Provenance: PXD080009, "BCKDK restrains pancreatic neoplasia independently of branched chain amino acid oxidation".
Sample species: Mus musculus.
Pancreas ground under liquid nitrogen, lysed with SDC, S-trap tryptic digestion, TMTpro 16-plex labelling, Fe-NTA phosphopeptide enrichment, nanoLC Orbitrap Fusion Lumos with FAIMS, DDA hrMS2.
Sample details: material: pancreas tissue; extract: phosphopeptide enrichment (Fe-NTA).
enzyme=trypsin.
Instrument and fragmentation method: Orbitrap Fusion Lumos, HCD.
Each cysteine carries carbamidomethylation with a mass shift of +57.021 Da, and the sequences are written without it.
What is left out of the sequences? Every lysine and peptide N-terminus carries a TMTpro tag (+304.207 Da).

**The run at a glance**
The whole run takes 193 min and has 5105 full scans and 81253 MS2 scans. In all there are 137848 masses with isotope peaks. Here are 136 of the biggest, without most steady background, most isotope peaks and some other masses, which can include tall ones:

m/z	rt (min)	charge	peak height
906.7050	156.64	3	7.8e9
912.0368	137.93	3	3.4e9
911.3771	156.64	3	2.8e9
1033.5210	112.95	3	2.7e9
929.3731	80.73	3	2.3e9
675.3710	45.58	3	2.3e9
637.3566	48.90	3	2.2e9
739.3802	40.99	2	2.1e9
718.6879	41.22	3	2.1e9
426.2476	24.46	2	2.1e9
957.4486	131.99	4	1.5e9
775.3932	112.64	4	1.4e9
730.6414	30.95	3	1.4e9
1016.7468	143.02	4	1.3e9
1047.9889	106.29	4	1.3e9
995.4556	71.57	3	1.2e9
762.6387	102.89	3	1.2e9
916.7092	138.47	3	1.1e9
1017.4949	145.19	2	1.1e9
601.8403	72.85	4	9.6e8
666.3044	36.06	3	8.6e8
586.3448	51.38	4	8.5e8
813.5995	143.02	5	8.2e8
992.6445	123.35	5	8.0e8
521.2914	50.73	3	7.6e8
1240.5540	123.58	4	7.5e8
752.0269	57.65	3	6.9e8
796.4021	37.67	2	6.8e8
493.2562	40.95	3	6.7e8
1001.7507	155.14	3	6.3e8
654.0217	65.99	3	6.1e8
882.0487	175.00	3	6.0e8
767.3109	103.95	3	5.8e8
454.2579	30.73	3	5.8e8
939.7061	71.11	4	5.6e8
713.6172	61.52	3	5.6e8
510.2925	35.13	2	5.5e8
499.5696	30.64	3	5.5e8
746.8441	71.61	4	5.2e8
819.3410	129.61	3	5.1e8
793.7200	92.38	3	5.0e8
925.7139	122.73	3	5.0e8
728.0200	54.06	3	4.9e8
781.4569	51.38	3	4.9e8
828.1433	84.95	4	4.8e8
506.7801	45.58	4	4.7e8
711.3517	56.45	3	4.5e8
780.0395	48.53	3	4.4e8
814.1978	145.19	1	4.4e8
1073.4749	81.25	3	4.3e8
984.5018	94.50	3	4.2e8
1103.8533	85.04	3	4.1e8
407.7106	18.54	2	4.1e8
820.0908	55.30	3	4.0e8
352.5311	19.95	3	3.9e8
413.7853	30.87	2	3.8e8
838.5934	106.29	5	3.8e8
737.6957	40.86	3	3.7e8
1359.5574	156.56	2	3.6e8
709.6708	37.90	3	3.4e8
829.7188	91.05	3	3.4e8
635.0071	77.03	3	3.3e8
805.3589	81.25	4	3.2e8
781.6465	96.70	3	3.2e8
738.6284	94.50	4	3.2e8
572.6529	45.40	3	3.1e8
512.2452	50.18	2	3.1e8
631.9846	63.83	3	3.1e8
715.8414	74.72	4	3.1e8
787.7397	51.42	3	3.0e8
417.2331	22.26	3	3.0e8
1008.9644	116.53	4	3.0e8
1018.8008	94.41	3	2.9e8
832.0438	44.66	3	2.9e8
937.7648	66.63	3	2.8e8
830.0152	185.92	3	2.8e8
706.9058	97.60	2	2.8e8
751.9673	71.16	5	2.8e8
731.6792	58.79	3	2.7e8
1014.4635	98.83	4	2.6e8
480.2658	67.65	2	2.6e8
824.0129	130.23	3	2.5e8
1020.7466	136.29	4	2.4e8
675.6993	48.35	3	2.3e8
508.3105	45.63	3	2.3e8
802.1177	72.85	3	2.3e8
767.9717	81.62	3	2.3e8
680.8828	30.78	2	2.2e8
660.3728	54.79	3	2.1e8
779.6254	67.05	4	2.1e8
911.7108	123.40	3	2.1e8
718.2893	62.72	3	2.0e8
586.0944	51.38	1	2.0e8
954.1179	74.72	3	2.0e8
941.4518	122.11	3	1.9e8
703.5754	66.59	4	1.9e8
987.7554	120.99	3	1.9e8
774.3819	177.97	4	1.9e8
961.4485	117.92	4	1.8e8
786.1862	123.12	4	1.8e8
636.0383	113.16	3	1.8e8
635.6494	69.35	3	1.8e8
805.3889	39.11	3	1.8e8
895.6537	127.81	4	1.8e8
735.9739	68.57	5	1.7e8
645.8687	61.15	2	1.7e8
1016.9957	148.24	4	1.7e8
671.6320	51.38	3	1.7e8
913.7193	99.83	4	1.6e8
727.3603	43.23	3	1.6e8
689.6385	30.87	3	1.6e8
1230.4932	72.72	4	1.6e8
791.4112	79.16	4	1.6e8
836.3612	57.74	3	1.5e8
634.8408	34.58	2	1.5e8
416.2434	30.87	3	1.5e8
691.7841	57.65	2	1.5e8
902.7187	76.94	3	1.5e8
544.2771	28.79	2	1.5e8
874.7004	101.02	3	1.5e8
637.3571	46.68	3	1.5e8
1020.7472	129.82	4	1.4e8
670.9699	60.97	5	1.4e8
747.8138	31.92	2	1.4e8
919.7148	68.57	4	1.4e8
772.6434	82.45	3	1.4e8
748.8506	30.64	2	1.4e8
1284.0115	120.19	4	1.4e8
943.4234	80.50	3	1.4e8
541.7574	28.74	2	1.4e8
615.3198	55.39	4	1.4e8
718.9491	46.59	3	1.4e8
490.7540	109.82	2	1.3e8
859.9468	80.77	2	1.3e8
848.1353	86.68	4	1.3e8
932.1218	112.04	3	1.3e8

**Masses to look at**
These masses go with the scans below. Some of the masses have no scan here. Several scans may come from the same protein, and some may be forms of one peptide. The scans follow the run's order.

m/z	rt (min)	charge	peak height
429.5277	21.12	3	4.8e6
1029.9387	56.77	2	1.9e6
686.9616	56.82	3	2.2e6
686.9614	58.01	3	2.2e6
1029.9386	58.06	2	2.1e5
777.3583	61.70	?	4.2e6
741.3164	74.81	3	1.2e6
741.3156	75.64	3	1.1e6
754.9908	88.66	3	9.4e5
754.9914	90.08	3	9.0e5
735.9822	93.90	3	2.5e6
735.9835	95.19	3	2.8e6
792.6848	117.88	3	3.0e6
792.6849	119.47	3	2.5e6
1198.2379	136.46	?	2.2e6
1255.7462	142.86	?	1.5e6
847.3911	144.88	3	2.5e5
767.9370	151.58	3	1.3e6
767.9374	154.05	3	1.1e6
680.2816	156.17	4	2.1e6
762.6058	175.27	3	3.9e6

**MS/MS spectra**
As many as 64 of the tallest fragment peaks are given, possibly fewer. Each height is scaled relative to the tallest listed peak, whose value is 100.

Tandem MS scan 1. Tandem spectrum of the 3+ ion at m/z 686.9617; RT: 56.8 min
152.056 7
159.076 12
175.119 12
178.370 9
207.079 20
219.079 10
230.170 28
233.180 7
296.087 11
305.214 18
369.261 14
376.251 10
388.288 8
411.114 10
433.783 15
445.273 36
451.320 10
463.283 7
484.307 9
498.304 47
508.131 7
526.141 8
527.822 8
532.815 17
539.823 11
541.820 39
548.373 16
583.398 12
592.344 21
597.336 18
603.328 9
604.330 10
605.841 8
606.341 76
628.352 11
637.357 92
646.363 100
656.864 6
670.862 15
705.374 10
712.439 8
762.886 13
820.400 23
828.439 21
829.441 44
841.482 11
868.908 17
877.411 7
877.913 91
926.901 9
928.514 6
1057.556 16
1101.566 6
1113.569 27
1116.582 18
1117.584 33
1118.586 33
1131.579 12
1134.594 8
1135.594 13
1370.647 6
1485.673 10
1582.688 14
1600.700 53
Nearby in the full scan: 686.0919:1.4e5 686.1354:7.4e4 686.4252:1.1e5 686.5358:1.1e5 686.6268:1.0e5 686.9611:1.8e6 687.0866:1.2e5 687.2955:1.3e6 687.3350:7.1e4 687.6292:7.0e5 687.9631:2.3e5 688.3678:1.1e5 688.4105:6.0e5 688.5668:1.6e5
Best candidate: KEESEES[+79.9663]DDDMG 98%
Ion assignments: 877.91 [b10-98^2+]; 606.34 [b5^2+]; 498.30 [b3^2+]; 541.82 [b4^2+]; 820.40 [b9-98^2+]; 207.08 [y2]; 597.34 [b5-18^2+]; 305.21 [intact tag]; 532.82 [b4-18^2+]; 433.78 [b2^2+]; 670.86 [b6^2+]; 369.26 [b1^2+]; 762.89 [b8-98^2+]; 705.37 [b7-98^2+]; 926.90 [b10^2+]

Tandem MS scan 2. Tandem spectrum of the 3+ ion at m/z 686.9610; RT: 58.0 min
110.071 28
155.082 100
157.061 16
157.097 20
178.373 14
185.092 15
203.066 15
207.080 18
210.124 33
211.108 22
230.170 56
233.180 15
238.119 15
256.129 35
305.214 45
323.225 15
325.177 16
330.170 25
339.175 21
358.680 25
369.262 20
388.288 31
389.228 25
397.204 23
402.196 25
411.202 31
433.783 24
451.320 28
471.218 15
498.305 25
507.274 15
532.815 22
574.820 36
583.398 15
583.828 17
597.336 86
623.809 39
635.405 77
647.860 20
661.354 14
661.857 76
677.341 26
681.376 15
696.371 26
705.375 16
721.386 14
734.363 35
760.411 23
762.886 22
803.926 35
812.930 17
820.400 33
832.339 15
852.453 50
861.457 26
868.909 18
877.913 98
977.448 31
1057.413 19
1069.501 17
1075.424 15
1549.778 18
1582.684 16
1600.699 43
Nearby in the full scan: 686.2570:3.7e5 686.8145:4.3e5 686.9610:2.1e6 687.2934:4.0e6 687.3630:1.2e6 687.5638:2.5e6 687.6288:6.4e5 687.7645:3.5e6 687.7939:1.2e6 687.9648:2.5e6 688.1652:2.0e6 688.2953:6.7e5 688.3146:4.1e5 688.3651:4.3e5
Same precursor as scan 1. A modification may sit on another residue here, which would move the fragments between the two sites. The peaks in common include scan 1's b1^2+, b2^2+, b3^2+ and y2.
Best candidate: KEES[+79.9663]EESDDDMG 99%
Ion assignments: 877.91 [b10-98^2+]; 597.34 [b5-98^2+]; 661.86 [b6-98^2+]; 305.21 [intact tag]; 820.40 [b9-98^2+]; 498.31 [b3^2+]; 433.78 [b2^2+]; 532.82 [b4-98^2+]; 762.89 [b8-98^2+]; 369.26 [b1^2+]; 207.08 [y2]; 705.38 [b7-98^2+]

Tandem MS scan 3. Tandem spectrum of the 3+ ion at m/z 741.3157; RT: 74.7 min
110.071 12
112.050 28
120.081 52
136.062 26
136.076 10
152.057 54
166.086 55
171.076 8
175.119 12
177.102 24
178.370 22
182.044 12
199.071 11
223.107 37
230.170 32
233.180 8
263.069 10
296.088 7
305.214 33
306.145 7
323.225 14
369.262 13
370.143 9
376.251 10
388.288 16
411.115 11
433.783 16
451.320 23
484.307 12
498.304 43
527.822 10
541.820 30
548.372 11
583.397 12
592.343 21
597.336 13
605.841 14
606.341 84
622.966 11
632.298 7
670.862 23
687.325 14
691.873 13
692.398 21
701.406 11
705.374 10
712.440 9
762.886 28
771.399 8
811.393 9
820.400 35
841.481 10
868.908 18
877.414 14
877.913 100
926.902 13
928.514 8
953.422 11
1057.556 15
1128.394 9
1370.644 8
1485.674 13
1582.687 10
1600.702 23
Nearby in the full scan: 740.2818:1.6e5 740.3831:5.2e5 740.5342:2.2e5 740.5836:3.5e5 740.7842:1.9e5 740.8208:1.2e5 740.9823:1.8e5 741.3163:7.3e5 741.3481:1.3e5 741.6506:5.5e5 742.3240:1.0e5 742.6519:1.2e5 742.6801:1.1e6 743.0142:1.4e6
Against scan 1, the neutral mass is about 163.06 Da heavier. The peaks in common include that scan's b1^2+, b2^2+, b3^2+, b4^2+, b5^2+, b6^2+ and b10^2+. Moved by the same mass: scan 1's y2 to 370.14 (y3 here).
Best candidate: KEESEES[+79.9663]DDDM[+15.9949]GF 99%
Ion assignments: 877.91 [b10-98^2+]; 606.34 [b5^2+]; 166.09 [y1]; 120.08 [imm F]; 498.30 [b3^2+]; 223.11 [y2]; 820.40 [b9-98^2+]; 305.21 [intact tag]; 541.82 [b4^2+]; 762.89 [b8-98^2+]; 670.86 [b6^2+]; 433.78 [b2^2+]; 926.90 [b10^2+]; 369.26 [b1^2+]; 597.34 [b5-18^2+]; 263.07 [internal DM[+15.9949]]; 705.37 [b7-98^2+]; 370.14 [y3]; 306.15 [y3-64]

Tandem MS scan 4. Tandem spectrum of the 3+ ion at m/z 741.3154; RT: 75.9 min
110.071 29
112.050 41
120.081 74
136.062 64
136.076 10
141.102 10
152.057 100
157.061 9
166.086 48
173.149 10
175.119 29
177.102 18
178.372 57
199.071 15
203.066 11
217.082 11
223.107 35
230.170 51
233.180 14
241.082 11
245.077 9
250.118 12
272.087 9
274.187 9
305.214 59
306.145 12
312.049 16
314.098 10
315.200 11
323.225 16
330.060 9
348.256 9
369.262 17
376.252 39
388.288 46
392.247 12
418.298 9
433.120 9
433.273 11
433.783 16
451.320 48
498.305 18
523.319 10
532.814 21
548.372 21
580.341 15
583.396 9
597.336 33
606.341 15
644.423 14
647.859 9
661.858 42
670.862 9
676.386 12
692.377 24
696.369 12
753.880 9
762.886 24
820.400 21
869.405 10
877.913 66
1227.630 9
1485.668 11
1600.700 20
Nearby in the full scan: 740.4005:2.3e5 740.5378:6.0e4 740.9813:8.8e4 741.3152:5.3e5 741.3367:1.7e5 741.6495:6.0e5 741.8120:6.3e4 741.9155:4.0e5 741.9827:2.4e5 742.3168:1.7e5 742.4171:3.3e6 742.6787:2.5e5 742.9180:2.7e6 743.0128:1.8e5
The same precursor as scan 3. A modification may sit on another residue here, which would move the fragments between the two sites. Shared peaks include scan 3's b1^2+, b2^2+, b3^2+, y1 and y2.
Best candidate: KEES[+79.9663]EESDDDM[+15.9949]GF 95%
Ion assignments: 120.08 [imm F]; 877.91 [b10-98^2+]; 305.21 [intact tag]; 166.09 [y1]; 661.86 [b6-98^2+]; 223.11 [y2]; 597.34 [b5-98^2+]; 762.89 [b8-98^2+]; 820.40 [b9-98^2+]; 532.81 [b4-98^2+]; 498.31 [b3^2+]; 369.26 [b1^2+]; 433.78 [b2^2+]; 306.15 [y3-64]; 433.12 [internal SDDD]

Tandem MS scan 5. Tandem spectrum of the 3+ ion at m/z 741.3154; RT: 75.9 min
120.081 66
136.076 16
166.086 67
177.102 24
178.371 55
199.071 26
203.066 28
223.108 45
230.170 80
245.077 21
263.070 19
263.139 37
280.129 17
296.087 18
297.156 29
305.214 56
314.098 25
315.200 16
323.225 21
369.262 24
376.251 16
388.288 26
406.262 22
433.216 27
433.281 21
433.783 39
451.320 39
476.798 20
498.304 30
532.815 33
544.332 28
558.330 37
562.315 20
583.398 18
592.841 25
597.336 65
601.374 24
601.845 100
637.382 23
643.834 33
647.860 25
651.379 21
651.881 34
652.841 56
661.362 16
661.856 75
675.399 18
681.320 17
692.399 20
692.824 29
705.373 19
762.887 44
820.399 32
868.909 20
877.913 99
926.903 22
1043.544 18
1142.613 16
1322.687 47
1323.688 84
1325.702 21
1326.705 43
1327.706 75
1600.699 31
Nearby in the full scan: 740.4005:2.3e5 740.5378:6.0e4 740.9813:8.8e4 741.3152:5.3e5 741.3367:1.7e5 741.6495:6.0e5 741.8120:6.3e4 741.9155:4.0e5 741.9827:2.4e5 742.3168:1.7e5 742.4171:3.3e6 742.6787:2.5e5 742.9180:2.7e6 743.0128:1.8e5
The same precursor as scan 4 and at about the same time. Recurring here: that scan's b1^2+, b2^2+, b3^2+, y1 and y2.
Best candidate: KEES[+79.9663]EESDDDM[+15.9949]GF 99%
Ion assignments: 877.91 [b10-98^2+]; 661.86 [b6-98^2+]; 166.09 [y1]; 120.08 [imm F]; 597.34 [b5-98^2+]; 305.21 [intact tag]; 223.11 [y2]; 762.89 [b8-98^2+]; 433.78 [b2^2+]; 532.82 [b4-98^2+]; 820.40 [b9-98^2+]; 498.30 [b3^2+]; 369.26 [b1^2+]; 926.90 [b10^2+]; 705.37 [b7-98^2+]

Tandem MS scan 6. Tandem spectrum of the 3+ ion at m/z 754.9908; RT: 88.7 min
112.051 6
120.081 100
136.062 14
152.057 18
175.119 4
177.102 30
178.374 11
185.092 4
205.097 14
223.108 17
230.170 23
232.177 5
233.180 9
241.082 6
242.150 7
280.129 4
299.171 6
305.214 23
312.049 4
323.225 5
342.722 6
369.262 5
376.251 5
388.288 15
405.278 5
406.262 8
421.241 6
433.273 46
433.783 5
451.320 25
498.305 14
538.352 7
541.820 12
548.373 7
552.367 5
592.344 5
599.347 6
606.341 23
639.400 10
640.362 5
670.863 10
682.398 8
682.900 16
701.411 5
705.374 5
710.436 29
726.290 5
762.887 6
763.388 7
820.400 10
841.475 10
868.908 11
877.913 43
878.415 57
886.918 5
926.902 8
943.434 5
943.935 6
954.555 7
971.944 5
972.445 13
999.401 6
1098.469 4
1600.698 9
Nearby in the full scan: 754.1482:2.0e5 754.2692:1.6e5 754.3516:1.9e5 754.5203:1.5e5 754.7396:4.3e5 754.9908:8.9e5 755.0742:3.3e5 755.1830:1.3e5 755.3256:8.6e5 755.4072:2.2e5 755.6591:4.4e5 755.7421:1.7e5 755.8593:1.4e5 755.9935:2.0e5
Compared with scan 1, the neutral mass is about 204.09 Da heavier. Shared peaks include that scan's b1^2+, b2^2+, b3^2+, b4^2+, b5^2+, b6^2+ and b10^2+.
Best candidate: KEESEES[+79.9663]DDDMGFG 99%
Ion assignments: 120.08 [imm F]; 878.42 [b10-98^2+ M+1]; 877.91 [b10-98^2+]; 305.21 [intact tag]; 606.34 [b5^2+]; 223.11 [y2]; 205.10 [y2-18]; 498.31 [b3^2+]; 541.82 [b4^2+]; 820.40 [b9-98^2+]; 670.86 [b6^2+]; 926.90 [b10^2+]; 763.39 [b8-98^2+ M+1]; 762.89 [b8-98^2+]; 943.94 [b11-98^2+ M+1]; 971.94 [b12-98^2+]; 705.37 [b7-98^2+]; 943.43 [b11-98^2+]; 369.26 [b1^2+]; 433.78 [b2^2+]; 280.13 [y3]

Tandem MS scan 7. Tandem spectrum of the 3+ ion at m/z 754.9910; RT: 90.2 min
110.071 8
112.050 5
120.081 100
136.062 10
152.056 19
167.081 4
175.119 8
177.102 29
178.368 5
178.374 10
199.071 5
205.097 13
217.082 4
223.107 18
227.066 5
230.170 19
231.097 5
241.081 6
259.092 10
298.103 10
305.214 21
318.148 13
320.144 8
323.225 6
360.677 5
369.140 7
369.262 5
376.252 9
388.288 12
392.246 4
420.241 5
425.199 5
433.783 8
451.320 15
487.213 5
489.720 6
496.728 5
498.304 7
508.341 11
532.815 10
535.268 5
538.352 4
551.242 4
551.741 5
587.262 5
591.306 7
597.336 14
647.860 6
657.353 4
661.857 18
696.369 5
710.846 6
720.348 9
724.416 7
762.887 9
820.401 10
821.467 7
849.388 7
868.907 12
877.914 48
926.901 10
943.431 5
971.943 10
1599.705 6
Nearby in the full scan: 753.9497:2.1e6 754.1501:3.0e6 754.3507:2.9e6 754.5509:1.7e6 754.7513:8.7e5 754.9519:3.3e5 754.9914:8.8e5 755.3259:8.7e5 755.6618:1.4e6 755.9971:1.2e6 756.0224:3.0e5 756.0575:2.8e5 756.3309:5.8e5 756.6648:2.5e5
Same precursor as scan 6. A modification may sit on another residue here, which would move the fragments between the two sites. The peaks in common include that scan's b1^2+, b2^2+, b3^2+, b10^2+ and y2.
Best candidate: KEES[+79.9663]EESDDDMGFG 99%
Ion assignments: 120.08 [imm F]; 877.91 [b10-98^2+]; 305.21 [intact tag]; 661.86 [b6-98^2+]; 223.11 [y2]; 597.34 [b5-98^2+]; 205.10 [y2-18]; 926.90 [b10^2+]; 532.82 [b4-98^2+]; 259.09 [internal EE]; 971.94 [b12-98^2+]; 820.40 [b9-98^2+]; 762.89 [b8-98^2+]; 433.78 [b2^2+]; 498.30 [b3^2+]; 241.08 [internal EE-18]; 710.85 [b6^2+]; 231.10 [internal EE-28]; 943.43 [b11-98^2+]; 369.26 [b1^2+]; 199.07 [internal ES-18]; 217.08 [internal ES]

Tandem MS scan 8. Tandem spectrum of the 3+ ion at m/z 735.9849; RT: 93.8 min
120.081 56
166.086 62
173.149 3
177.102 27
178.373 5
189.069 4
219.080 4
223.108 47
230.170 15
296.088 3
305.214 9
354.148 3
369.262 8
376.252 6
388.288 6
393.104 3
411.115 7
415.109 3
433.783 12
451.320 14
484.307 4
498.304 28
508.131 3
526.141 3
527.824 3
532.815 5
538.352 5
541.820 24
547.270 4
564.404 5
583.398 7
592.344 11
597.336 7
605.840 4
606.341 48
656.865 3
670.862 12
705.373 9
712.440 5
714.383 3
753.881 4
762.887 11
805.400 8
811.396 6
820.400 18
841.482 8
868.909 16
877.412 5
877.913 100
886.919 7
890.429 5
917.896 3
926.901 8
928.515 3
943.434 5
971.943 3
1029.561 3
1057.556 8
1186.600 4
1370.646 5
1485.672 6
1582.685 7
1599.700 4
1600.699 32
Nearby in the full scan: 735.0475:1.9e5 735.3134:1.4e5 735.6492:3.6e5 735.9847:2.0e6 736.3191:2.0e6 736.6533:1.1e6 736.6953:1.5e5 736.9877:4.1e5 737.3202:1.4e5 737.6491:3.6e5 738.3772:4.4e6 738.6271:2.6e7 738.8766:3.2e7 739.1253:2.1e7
Relative to scan 4, the neutral mass is about 15.99 Da lighter. Shared peaks include that scan's b1^2+, b2^2+, b3^2+, y1 and y2.
Best candidate: KEESEES[+79.9663]DDDMGF 95%
Ion assignments: 877.91 [b10-98^2+]; 166.09 [y1]; 120.08 [imm F]; 606.34 [b5^2+]; 223.11 [y2]; 498.30 [b3^2+]; 541.82 [b4^2+]; 820.40 [b9-98^2+]; 670.86 [b6^2+]; 433.78 [b2^2+]; 762.89 [b8-98^2+]; 305.21 [intact tag]; 705.37 [b7-98^2+]; 369.26 [b1^2+]; 926.90 [b10^2+]; 597.34 [b5-18^2+]; 532.82 [b4-18^2+]; 943.43 [b11-98^2+]; 189.07 [internal MG]; 971.94 [b12-98^2+]; 917.90 [b10-18^2+]; 354.15 [y3]

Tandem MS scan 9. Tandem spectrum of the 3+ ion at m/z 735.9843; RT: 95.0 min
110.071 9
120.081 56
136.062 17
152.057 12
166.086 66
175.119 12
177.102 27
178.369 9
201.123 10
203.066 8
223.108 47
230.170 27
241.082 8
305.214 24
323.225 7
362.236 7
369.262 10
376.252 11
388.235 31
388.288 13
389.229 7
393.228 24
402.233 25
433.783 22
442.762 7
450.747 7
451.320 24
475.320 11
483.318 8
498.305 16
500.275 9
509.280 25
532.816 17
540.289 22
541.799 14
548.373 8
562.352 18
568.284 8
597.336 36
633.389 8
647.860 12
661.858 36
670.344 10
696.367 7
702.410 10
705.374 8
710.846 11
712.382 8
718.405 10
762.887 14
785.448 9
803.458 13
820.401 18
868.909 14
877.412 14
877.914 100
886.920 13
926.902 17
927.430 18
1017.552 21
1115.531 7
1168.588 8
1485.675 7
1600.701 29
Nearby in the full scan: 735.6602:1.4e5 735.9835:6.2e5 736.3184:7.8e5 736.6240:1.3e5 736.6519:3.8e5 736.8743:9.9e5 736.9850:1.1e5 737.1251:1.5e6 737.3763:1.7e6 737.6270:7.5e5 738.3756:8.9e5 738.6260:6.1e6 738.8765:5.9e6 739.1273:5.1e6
The same precursor as scan 8. A modification may sit on another residue here, which would move the fragments between the two sites. Recurring here: scan 8's b1^2+, b2^2+, b3^2+, b10^2+, y1 and y2.
Best candidate: KEES[+79.9663]EESDDDMGF 99%
Ion assignments: 877.91 [b10-98^2+]; 166.09 [y1]; 120.08 [imm F]; 223.11 [y2]; 597.34 [b5-98^2+]; 661.86 [b6-98^2+]; 305.21 [intact tag]; 433.78 [b2^2+]; 820.40 [b9-98^2+]; 926.90 [b10^2+]; 532.82 [b4-98^2+]; 498.31 [b3^2+]; 762.89 [b8-98^2+]; 710.85 [b6^2+]; 369.26 [b1^2+]; 705.37 [b7-98^2+]; 203.07 [internal SD]

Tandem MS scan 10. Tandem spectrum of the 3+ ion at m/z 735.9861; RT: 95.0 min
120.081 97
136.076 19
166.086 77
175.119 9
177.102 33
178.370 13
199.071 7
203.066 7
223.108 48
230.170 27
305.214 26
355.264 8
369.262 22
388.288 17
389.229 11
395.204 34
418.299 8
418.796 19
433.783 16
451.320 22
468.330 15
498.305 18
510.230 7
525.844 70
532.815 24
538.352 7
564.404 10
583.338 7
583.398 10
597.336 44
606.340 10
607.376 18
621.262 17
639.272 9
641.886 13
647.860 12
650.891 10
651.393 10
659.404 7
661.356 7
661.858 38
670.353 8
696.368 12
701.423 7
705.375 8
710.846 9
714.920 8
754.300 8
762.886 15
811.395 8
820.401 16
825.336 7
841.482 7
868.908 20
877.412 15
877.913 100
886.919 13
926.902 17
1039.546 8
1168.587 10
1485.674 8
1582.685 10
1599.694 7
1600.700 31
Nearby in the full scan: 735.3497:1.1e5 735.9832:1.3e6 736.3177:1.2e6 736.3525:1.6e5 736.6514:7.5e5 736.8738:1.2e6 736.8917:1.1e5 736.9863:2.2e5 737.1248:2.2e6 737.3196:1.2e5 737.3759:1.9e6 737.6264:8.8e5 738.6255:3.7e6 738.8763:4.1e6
Same precursor as scan 8. A modification may sit on another residue here, which would move the fragments between the two sites. The peaks in common include that scan's b1^2+, b2^2+, b3^2+, b10^2+, y1 and y2.
Best candidate: KEES[+79.9663]EESDDDMGF 99%
Ion assignments: 877.91 [b10-98^2+]; 120.08 [imm F]; 166.09 [y1]; 223.11 [y2]; 597.34 [b5-98^2+]; 661.86 [b6-98^2+]; 305.21 [intact tag]; 532.82 [b4-98^2+]; 369.26 [b1^2+]; 498.31 [b3^2+]; 926.90 [b10^2+]; 433.78 [b2^2+]; 820.40 [b9-98^2+]; 762.89 [b8-98^2+]; 710.85 [b6^2+]; 705.38 [b7-98^2+]; 203.07 [internal SD]

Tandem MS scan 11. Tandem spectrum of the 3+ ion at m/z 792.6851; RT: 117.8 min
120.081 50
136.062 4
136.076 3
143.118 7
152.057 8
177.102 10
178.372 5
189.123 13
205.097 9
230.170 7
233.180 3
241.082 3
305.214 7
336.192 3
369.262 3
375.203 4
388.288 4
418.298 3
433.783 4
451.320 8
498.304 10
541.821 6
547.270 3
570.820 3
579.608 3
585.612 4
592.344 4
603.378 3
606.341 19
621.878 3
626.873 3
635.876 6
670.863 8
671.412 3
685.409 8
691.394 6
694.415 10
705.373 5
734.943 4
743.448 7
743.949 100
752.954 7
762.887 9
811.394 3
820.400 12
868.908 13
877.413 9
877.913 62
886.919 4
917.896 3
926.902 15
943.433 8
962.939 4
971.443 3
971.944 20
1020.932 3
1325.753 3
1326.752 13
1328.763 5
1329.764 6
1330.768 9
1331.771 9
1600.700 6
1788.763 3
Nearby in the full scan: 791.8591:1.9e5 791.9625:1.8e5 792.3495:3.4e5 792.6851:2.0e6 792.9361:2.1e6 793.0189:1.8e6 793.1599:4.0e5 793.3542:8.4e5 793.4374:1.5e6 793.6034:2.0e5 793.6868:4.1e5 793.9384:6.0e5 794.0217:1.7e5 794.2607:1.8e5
Relative to scan 7, this peptide measures about 113.08 Da heavier. Shared peaks include that scan's b1^2+, b2^2+, b3^2+ and b10^2+. Moved by the same mass: that scan's y2 to 336.19 (y3 here).
Best candidate: KEESEES[+79.9663]DDDMGFGL 99%
Ion assignments: 877.91 [b10-98^2+]; 120.08 [imm F]; 971.94 [b12-98^2+]; 606.34 [b5^2+]; 926.90 [b10^2+]; 189.12 [y2]; 820.40 [b9-98^2+]; 177.10 [internal GF-28]; 498.30 [b3^2+]; 762.89 [b8-98^2+]; 205.10 [internal GF]; 670.86 [b6^2+]; 943.43 [b11-98^2+]; 305.21 [intact tag]; 541.82 [b4^2+]; 705.37 [b7-98^2+]; 433.78 [b2^2+]; 375.20 [y4-18]; 917.90 [b10-18^2+]; 1020.93 [b12^2+]; 369.26 [b1^2+]; 336.19 [y3]

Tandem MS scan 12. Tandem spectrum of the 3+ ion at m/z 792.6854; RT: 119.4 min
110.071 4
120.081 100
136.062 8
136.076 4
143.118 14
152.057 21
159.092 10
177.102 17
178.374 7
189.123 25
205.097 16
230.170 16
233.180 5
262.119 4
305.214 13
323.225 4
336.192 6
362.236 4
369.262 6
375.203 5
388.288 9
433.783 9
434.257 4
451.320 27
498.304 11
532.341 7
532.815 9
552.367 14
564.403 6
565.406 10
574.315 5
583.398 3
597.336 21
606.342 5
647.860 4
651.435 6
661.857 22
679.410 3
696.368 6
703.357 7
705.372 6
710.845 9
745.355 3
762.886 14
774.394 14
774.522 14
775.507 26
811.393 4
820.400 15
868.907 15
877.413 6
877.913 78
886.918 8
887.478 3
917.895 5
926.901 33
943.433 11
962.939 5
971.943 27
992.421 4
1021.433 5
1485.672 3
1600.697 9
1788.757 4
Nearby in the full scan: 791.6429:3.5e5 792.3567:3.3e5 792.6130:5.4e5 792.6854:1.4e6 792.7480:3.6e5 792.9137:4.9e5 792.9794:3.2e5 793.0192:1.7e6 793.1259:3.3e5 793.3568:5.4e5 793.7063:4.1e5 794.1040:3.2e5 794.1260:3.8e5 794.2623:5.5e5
The same precursor as scan 11, but 2 min later. A modification may sit on another residue here, which would move the fragments between the two sites. Recurring here: that scan's b1^2+, b2^2+, b3^2+, b10^2+, y2 and y3.
Best candidate: KEES[+79.9663]EESDDDMGFGL 99%
Ion assignments: 120.08 [imm F]; 877.91 [b10-98^2+]; 926.90 [b10^2+]; 971.94 [b12-98^2+]; 189.12 [y2]; 661.86 [b6-98^2+]; 597.34 [b5-98^2+]; 177.10 [internal GF-28]; 205.10 [internal GF]; 820.40 [b9-98^2+]; 762.89 [b8-98^2+]; 305.21 [intact tag]; 498.30 [b3^2+]; 943.43 [b11-98^2+]; 532.82 [b4-98^2+]; 710.85 [b6^2+]; 433.78 [b2^2+]; 369.26 [b1^2+]; 705.37 [b7-98^2+]; 336.19 [y3]; 375.20 [y4-18]; 917.90 [b10-18^2+]; 262.12 [internal GFG]; 992.42 [b11^2+]; 745.36 [b7-18^2+]

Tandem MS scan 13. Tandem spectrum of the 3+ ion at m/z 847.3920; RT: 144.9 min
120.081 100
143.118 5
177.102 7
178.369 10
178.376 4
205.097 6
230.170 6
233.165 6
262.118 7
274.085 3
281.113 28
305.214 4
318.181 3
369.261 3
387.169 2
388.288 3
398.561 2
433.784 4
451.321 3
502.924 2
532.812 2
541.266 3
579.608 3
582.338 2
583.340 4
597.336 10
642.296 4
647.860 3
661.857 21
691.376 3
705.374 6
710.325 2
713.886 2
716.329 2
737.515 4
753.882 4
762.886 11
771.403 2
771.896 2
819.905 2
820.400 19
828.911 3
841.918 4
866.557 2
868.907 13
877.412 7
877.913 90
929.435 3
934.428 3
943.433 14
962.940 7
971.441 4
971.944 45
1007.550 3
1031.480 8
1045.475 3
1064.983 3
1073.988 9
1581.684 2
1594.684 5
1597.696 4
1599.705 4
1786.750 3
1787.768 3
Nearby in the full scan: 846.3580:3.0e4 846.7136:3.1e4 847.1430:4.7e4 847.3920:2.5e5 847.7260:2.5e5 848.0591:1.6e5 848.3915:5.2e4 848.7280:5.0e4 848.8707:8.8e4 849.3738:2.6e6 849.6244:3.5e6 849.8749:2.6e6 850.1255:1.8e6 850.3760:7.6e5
Best candidate: KEES[-18.0106]EESDDDMGFGLFD 80%; else KEE[-18.0106]SEESDDDMGFGLFD 10%
Ion assignments, taking the likeliest candidate: 120.08 [imm F]; 877.91 [b10^2+]; 971.94 [b12^2+]; 281.11 [y2]; 661.86 [b6^2+]; 820.40 [b9^2+]; 943.43 [b11^2+]; 868.91 [b10-18^2+]; 762.89 [b8^2+]; 597.34 [b5^2+]; 1073.99 [b14^2+]; 177.10 [internal GF-28]; 262.12 [internal GFG]; 962.94 [b12-18^2+]; 205.10 [internal GF]; 705.37 [b7^2+]; 433.78 [b2^2+]; 305.21 [intact tag]; 737.52 [b1]; 753.88 [b8-18^2+]; 1045.48 [b13^2+]; 369.26 [b1^2+]; 934.43 [b11-18^2+]; 1064.98 [b14-18^2+]; 318.18 [internal FGL]; 532.81 [b4^2+]; 866.56 [b2]

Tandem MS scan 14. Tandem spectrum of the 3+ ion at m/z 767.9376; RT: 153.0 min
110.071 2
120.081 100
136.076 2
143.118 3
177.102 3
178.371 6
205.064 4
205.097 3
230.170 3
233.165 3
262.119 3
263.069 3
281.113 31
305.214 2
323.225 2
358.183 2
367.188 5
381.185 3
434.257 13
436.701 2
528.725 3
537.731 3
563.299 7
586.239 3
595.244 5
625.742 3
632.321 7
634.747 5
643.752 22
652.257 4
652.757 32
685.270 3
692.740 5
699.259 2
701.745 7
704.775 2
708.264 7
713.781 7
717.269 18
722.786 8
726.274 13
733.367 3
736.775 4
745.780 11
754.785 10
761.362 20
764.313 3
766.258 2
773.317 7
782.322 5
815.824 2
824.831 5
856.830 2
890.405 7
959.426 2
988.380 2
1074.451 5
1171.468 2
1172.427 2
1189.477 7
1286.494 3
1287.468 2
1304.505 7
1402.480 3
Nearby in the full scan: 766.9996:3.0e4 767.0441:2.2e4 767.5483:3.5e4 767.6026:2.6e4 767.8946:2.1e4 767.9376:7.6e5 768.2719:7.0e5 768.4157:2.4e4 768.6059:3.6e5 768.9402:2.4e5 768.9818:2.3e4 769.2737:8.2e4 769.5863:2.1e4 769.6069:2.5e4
Best candidate: EES[+79.9663]EES[+79.9663]DDDM[+15.9949]GFGLFD 99%
Ion assignments: 120.08 [imm F]; 281.11 [y2]; 761.36 [b4-98]; 434.26 [b1]; 890.41 [b5-98]; 632.32 [b3-98]; 563.30 [b2]; 205.06 [internal M[+15.9949]G]; 177.10 [internal GF-28]; 205.10 [internal GF]; 262.12 [internal GFG]; 1402.48 [b9-98]; 263.07 [internal DM[+15.9949]]; 305.21 [intact tag]; 988.38 [b5]; 1287.47 [b8-98]; 1172.43 [b7-98]

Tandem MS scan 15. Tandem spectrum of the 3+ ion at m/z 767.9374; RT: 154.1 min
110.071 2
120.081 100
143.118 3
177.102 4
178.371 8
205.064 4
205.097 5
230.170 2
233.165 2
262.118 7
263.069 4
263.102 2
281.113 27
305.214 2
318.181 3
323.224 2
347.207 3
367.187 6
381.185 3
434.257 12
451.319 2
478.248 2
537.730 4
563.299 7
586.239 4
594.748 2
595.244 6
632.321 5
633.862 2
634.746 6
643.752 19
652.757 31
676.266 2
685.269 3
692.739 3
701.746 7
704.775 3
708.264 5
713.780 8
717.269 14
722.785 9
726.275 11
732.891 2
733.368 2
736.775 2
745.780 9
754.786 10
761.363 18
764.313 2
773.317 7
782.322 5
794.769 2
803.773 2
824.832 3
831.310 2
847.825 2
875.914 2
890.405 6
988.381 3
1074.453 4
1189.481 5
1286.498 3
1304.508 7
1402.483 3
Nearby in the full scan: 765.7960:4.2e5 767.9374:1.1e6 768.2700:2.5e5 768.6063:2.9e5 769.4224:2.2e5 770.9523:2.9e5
Same precursor as scan 14. The peaks in common include scan 14's b1, b2, b5 and y2.
Best candidate: EES[+79.9663]EES[+79.9663]DDDM[+15.9949]GFGLFD 90%
Ion assignments: 120.08 [imm F]; 281.11 [y2]; 761.36 [b4-98]; 434.26 [b1]; 262.12 [internal GFG]; 563.30 [b2]; 890.41 [b5-98]; 632.32 [b3-98]; 318.18 [internal FGL]; 1402.48 [b9-98]; 988.38 [b5]; 305.21 [intact tag]; 263.10 [y2-18]

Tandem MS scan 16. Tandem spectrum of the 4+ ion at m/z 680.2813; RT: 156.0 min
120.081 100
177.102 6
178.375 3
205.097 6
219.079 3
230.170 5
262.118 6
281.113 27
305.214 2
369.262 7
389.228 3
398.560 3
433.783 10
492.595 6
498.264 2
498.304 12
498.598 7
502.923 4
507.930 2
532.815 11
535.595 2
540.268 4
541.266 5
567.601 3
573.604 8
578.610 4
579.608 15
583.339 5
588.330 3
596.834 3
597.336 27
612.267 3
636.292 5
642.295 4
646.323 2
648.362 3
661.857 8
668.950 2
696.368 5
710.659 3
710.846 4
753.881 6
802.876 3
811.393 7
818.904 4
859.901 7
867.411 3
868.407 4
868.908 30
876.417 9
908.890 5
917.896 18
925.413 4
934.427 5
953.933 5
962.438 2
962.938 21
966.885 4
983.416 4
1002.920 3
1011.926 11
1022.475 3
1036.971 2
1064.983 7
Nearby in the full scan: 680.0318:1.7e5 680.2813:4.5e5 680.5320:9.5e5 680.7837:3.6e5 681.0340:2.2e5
Against scan 12, this peptide measures about 342.06 Da heavier. The peaks in common include scan 12's b1^2+, b2^2+, b3^2+ and b6^2+.
Best candidate: KEES[+79.9663]EES[+79.9663]DDDMGFGLFD 99%
Ion assignments: 120.08 [imm F]; 597.34 [b5-98^2+]; 281.11 [y2]; 917.90 [b10-98^2+]; 498.30 [b3^2+]; 532.82 [b4-98^2+]; 1011.93 [b12-98^2+]; 433.78 [b2^2+]; 661.86 [b6-98^2+]; 369.26 [b1^2+]; 205.10 [internal GF]; 262.12 [internal GFG]; 177.10 [internal GF-28]; 966.89 [b10^2+]; 710.85 [b6^2+]; 983.42 [b11-98^2+]; 802.88 [b8-98^2+]; 305.21 [intact tag]; 646.32 [b5^2+]

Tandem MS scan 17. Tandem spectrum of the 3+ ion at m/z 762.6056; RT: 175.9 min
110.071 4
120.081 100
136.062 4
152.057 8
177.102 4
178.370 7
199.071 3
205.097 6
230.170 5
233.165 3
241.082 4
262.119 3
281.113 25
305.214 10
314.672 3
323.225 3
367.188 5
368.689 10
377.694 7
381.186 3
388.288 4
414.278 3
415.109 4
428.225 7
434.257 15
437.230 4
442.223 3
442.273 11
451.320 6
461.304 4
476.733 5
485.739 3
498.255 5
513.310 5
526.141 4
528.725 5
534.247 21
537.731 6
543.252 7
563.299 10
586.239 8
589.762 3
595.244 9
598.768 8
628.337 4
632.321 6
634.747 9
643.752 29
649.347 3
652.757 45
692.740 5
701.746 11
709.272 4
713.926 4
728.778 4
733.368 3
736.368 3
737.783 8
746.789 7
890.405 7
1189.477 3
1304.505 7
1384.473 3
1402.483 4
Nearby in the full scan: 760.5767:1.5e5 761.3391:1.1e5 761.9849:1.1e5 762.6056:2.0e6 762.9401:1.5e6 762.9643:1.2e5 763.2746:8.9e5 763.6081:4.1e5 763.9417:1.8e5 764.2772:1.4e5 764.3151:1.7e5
Compared with scan 15, the neutral mass is about 16.00 Da lighter. Recurring here: that scan's b1, b2 and y2.
Best candidate: EES[+79.9663]EES[+79.9663]DDDMGFGLFD 90%
Ion assignments: 120.08 [imm F]; 281.11 [y2]; 434.26 [b1]; 305.21 [intact tag]; 563.30 [b2]; 890.41 [b5-98]; 632.32 [b3-98]; 1402.48 [b9-98]; 262.12 [internal GFG]

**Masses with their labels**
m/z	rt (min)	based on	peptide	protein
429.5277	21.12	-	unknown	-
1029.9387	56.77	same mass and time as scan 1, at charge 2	KEESEES[+79.9663]DDDMG	Rplp2
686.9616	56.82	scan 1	KEESEES[+79.9663]DDDMG	Rplp2
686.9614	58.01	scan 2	KEES[+79.9663]EESDDDMG	Rplp2
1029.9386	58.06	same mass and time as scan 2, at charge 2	KEES[+79.9663]EESDDDMG	Rplp2
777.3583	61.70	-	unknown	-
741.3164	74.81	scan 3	KEESEES[+79.9663]DDDM[+15.9949]GF	Rplp2
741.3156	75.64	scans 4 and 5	KEES[+79.9663]EESDDDM[+15.9949]GF	Rplp2
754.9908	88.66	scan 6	KEESEES[+79.9663]DDDMGFG	Rplp2
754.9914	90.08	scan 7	KEES[+79.9663]EESDDDMGFG	Rplp2
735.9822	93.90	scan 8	KEESEES[+79.9663]DDDMGF	Rplp2
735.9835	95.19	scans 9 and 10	KEES[+79.9663]EESDDDMGF	Rplp2
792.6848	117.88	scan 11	KEESEES[+79.9663]DDDMGFGL	Rplp2
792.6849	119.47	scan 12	KEES[+79.9663]EESDDDMGFGL	Rplp2
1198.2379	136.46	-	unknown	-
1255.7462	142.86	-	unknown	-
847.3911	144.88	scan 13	KEES[-18.0106]EESDDDMGFGLFD (site uncertain)	Rplp2
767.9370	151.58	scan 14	EES[+79.9663]EES[+79.9663]DDDM[+15.9949]GFGLFD	Rplp2
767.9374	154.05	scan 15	EES[+79.9663]EES[+79.9663]DDDM[+15.9949]GFGLFD	Rplp2
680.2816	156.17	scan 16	KEES[+79.9663]EES[+79.9663]DDDMGFGLFD	Rplp2
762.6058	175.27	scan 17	EES[+79.9663]EES[+79.9663]DDDMGFGLFD	Rplp2

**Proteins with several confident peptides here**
- Scans 1, 2, 3, 4, 5, 6, 7, 8, 9, 10, 11, 12, 13, 14, 15, 16 and 17: 6 peptides of Large ribosomal subunit protein P2 (Rplp2, P99027). These scans cover residues 99-115 of its 115 residues.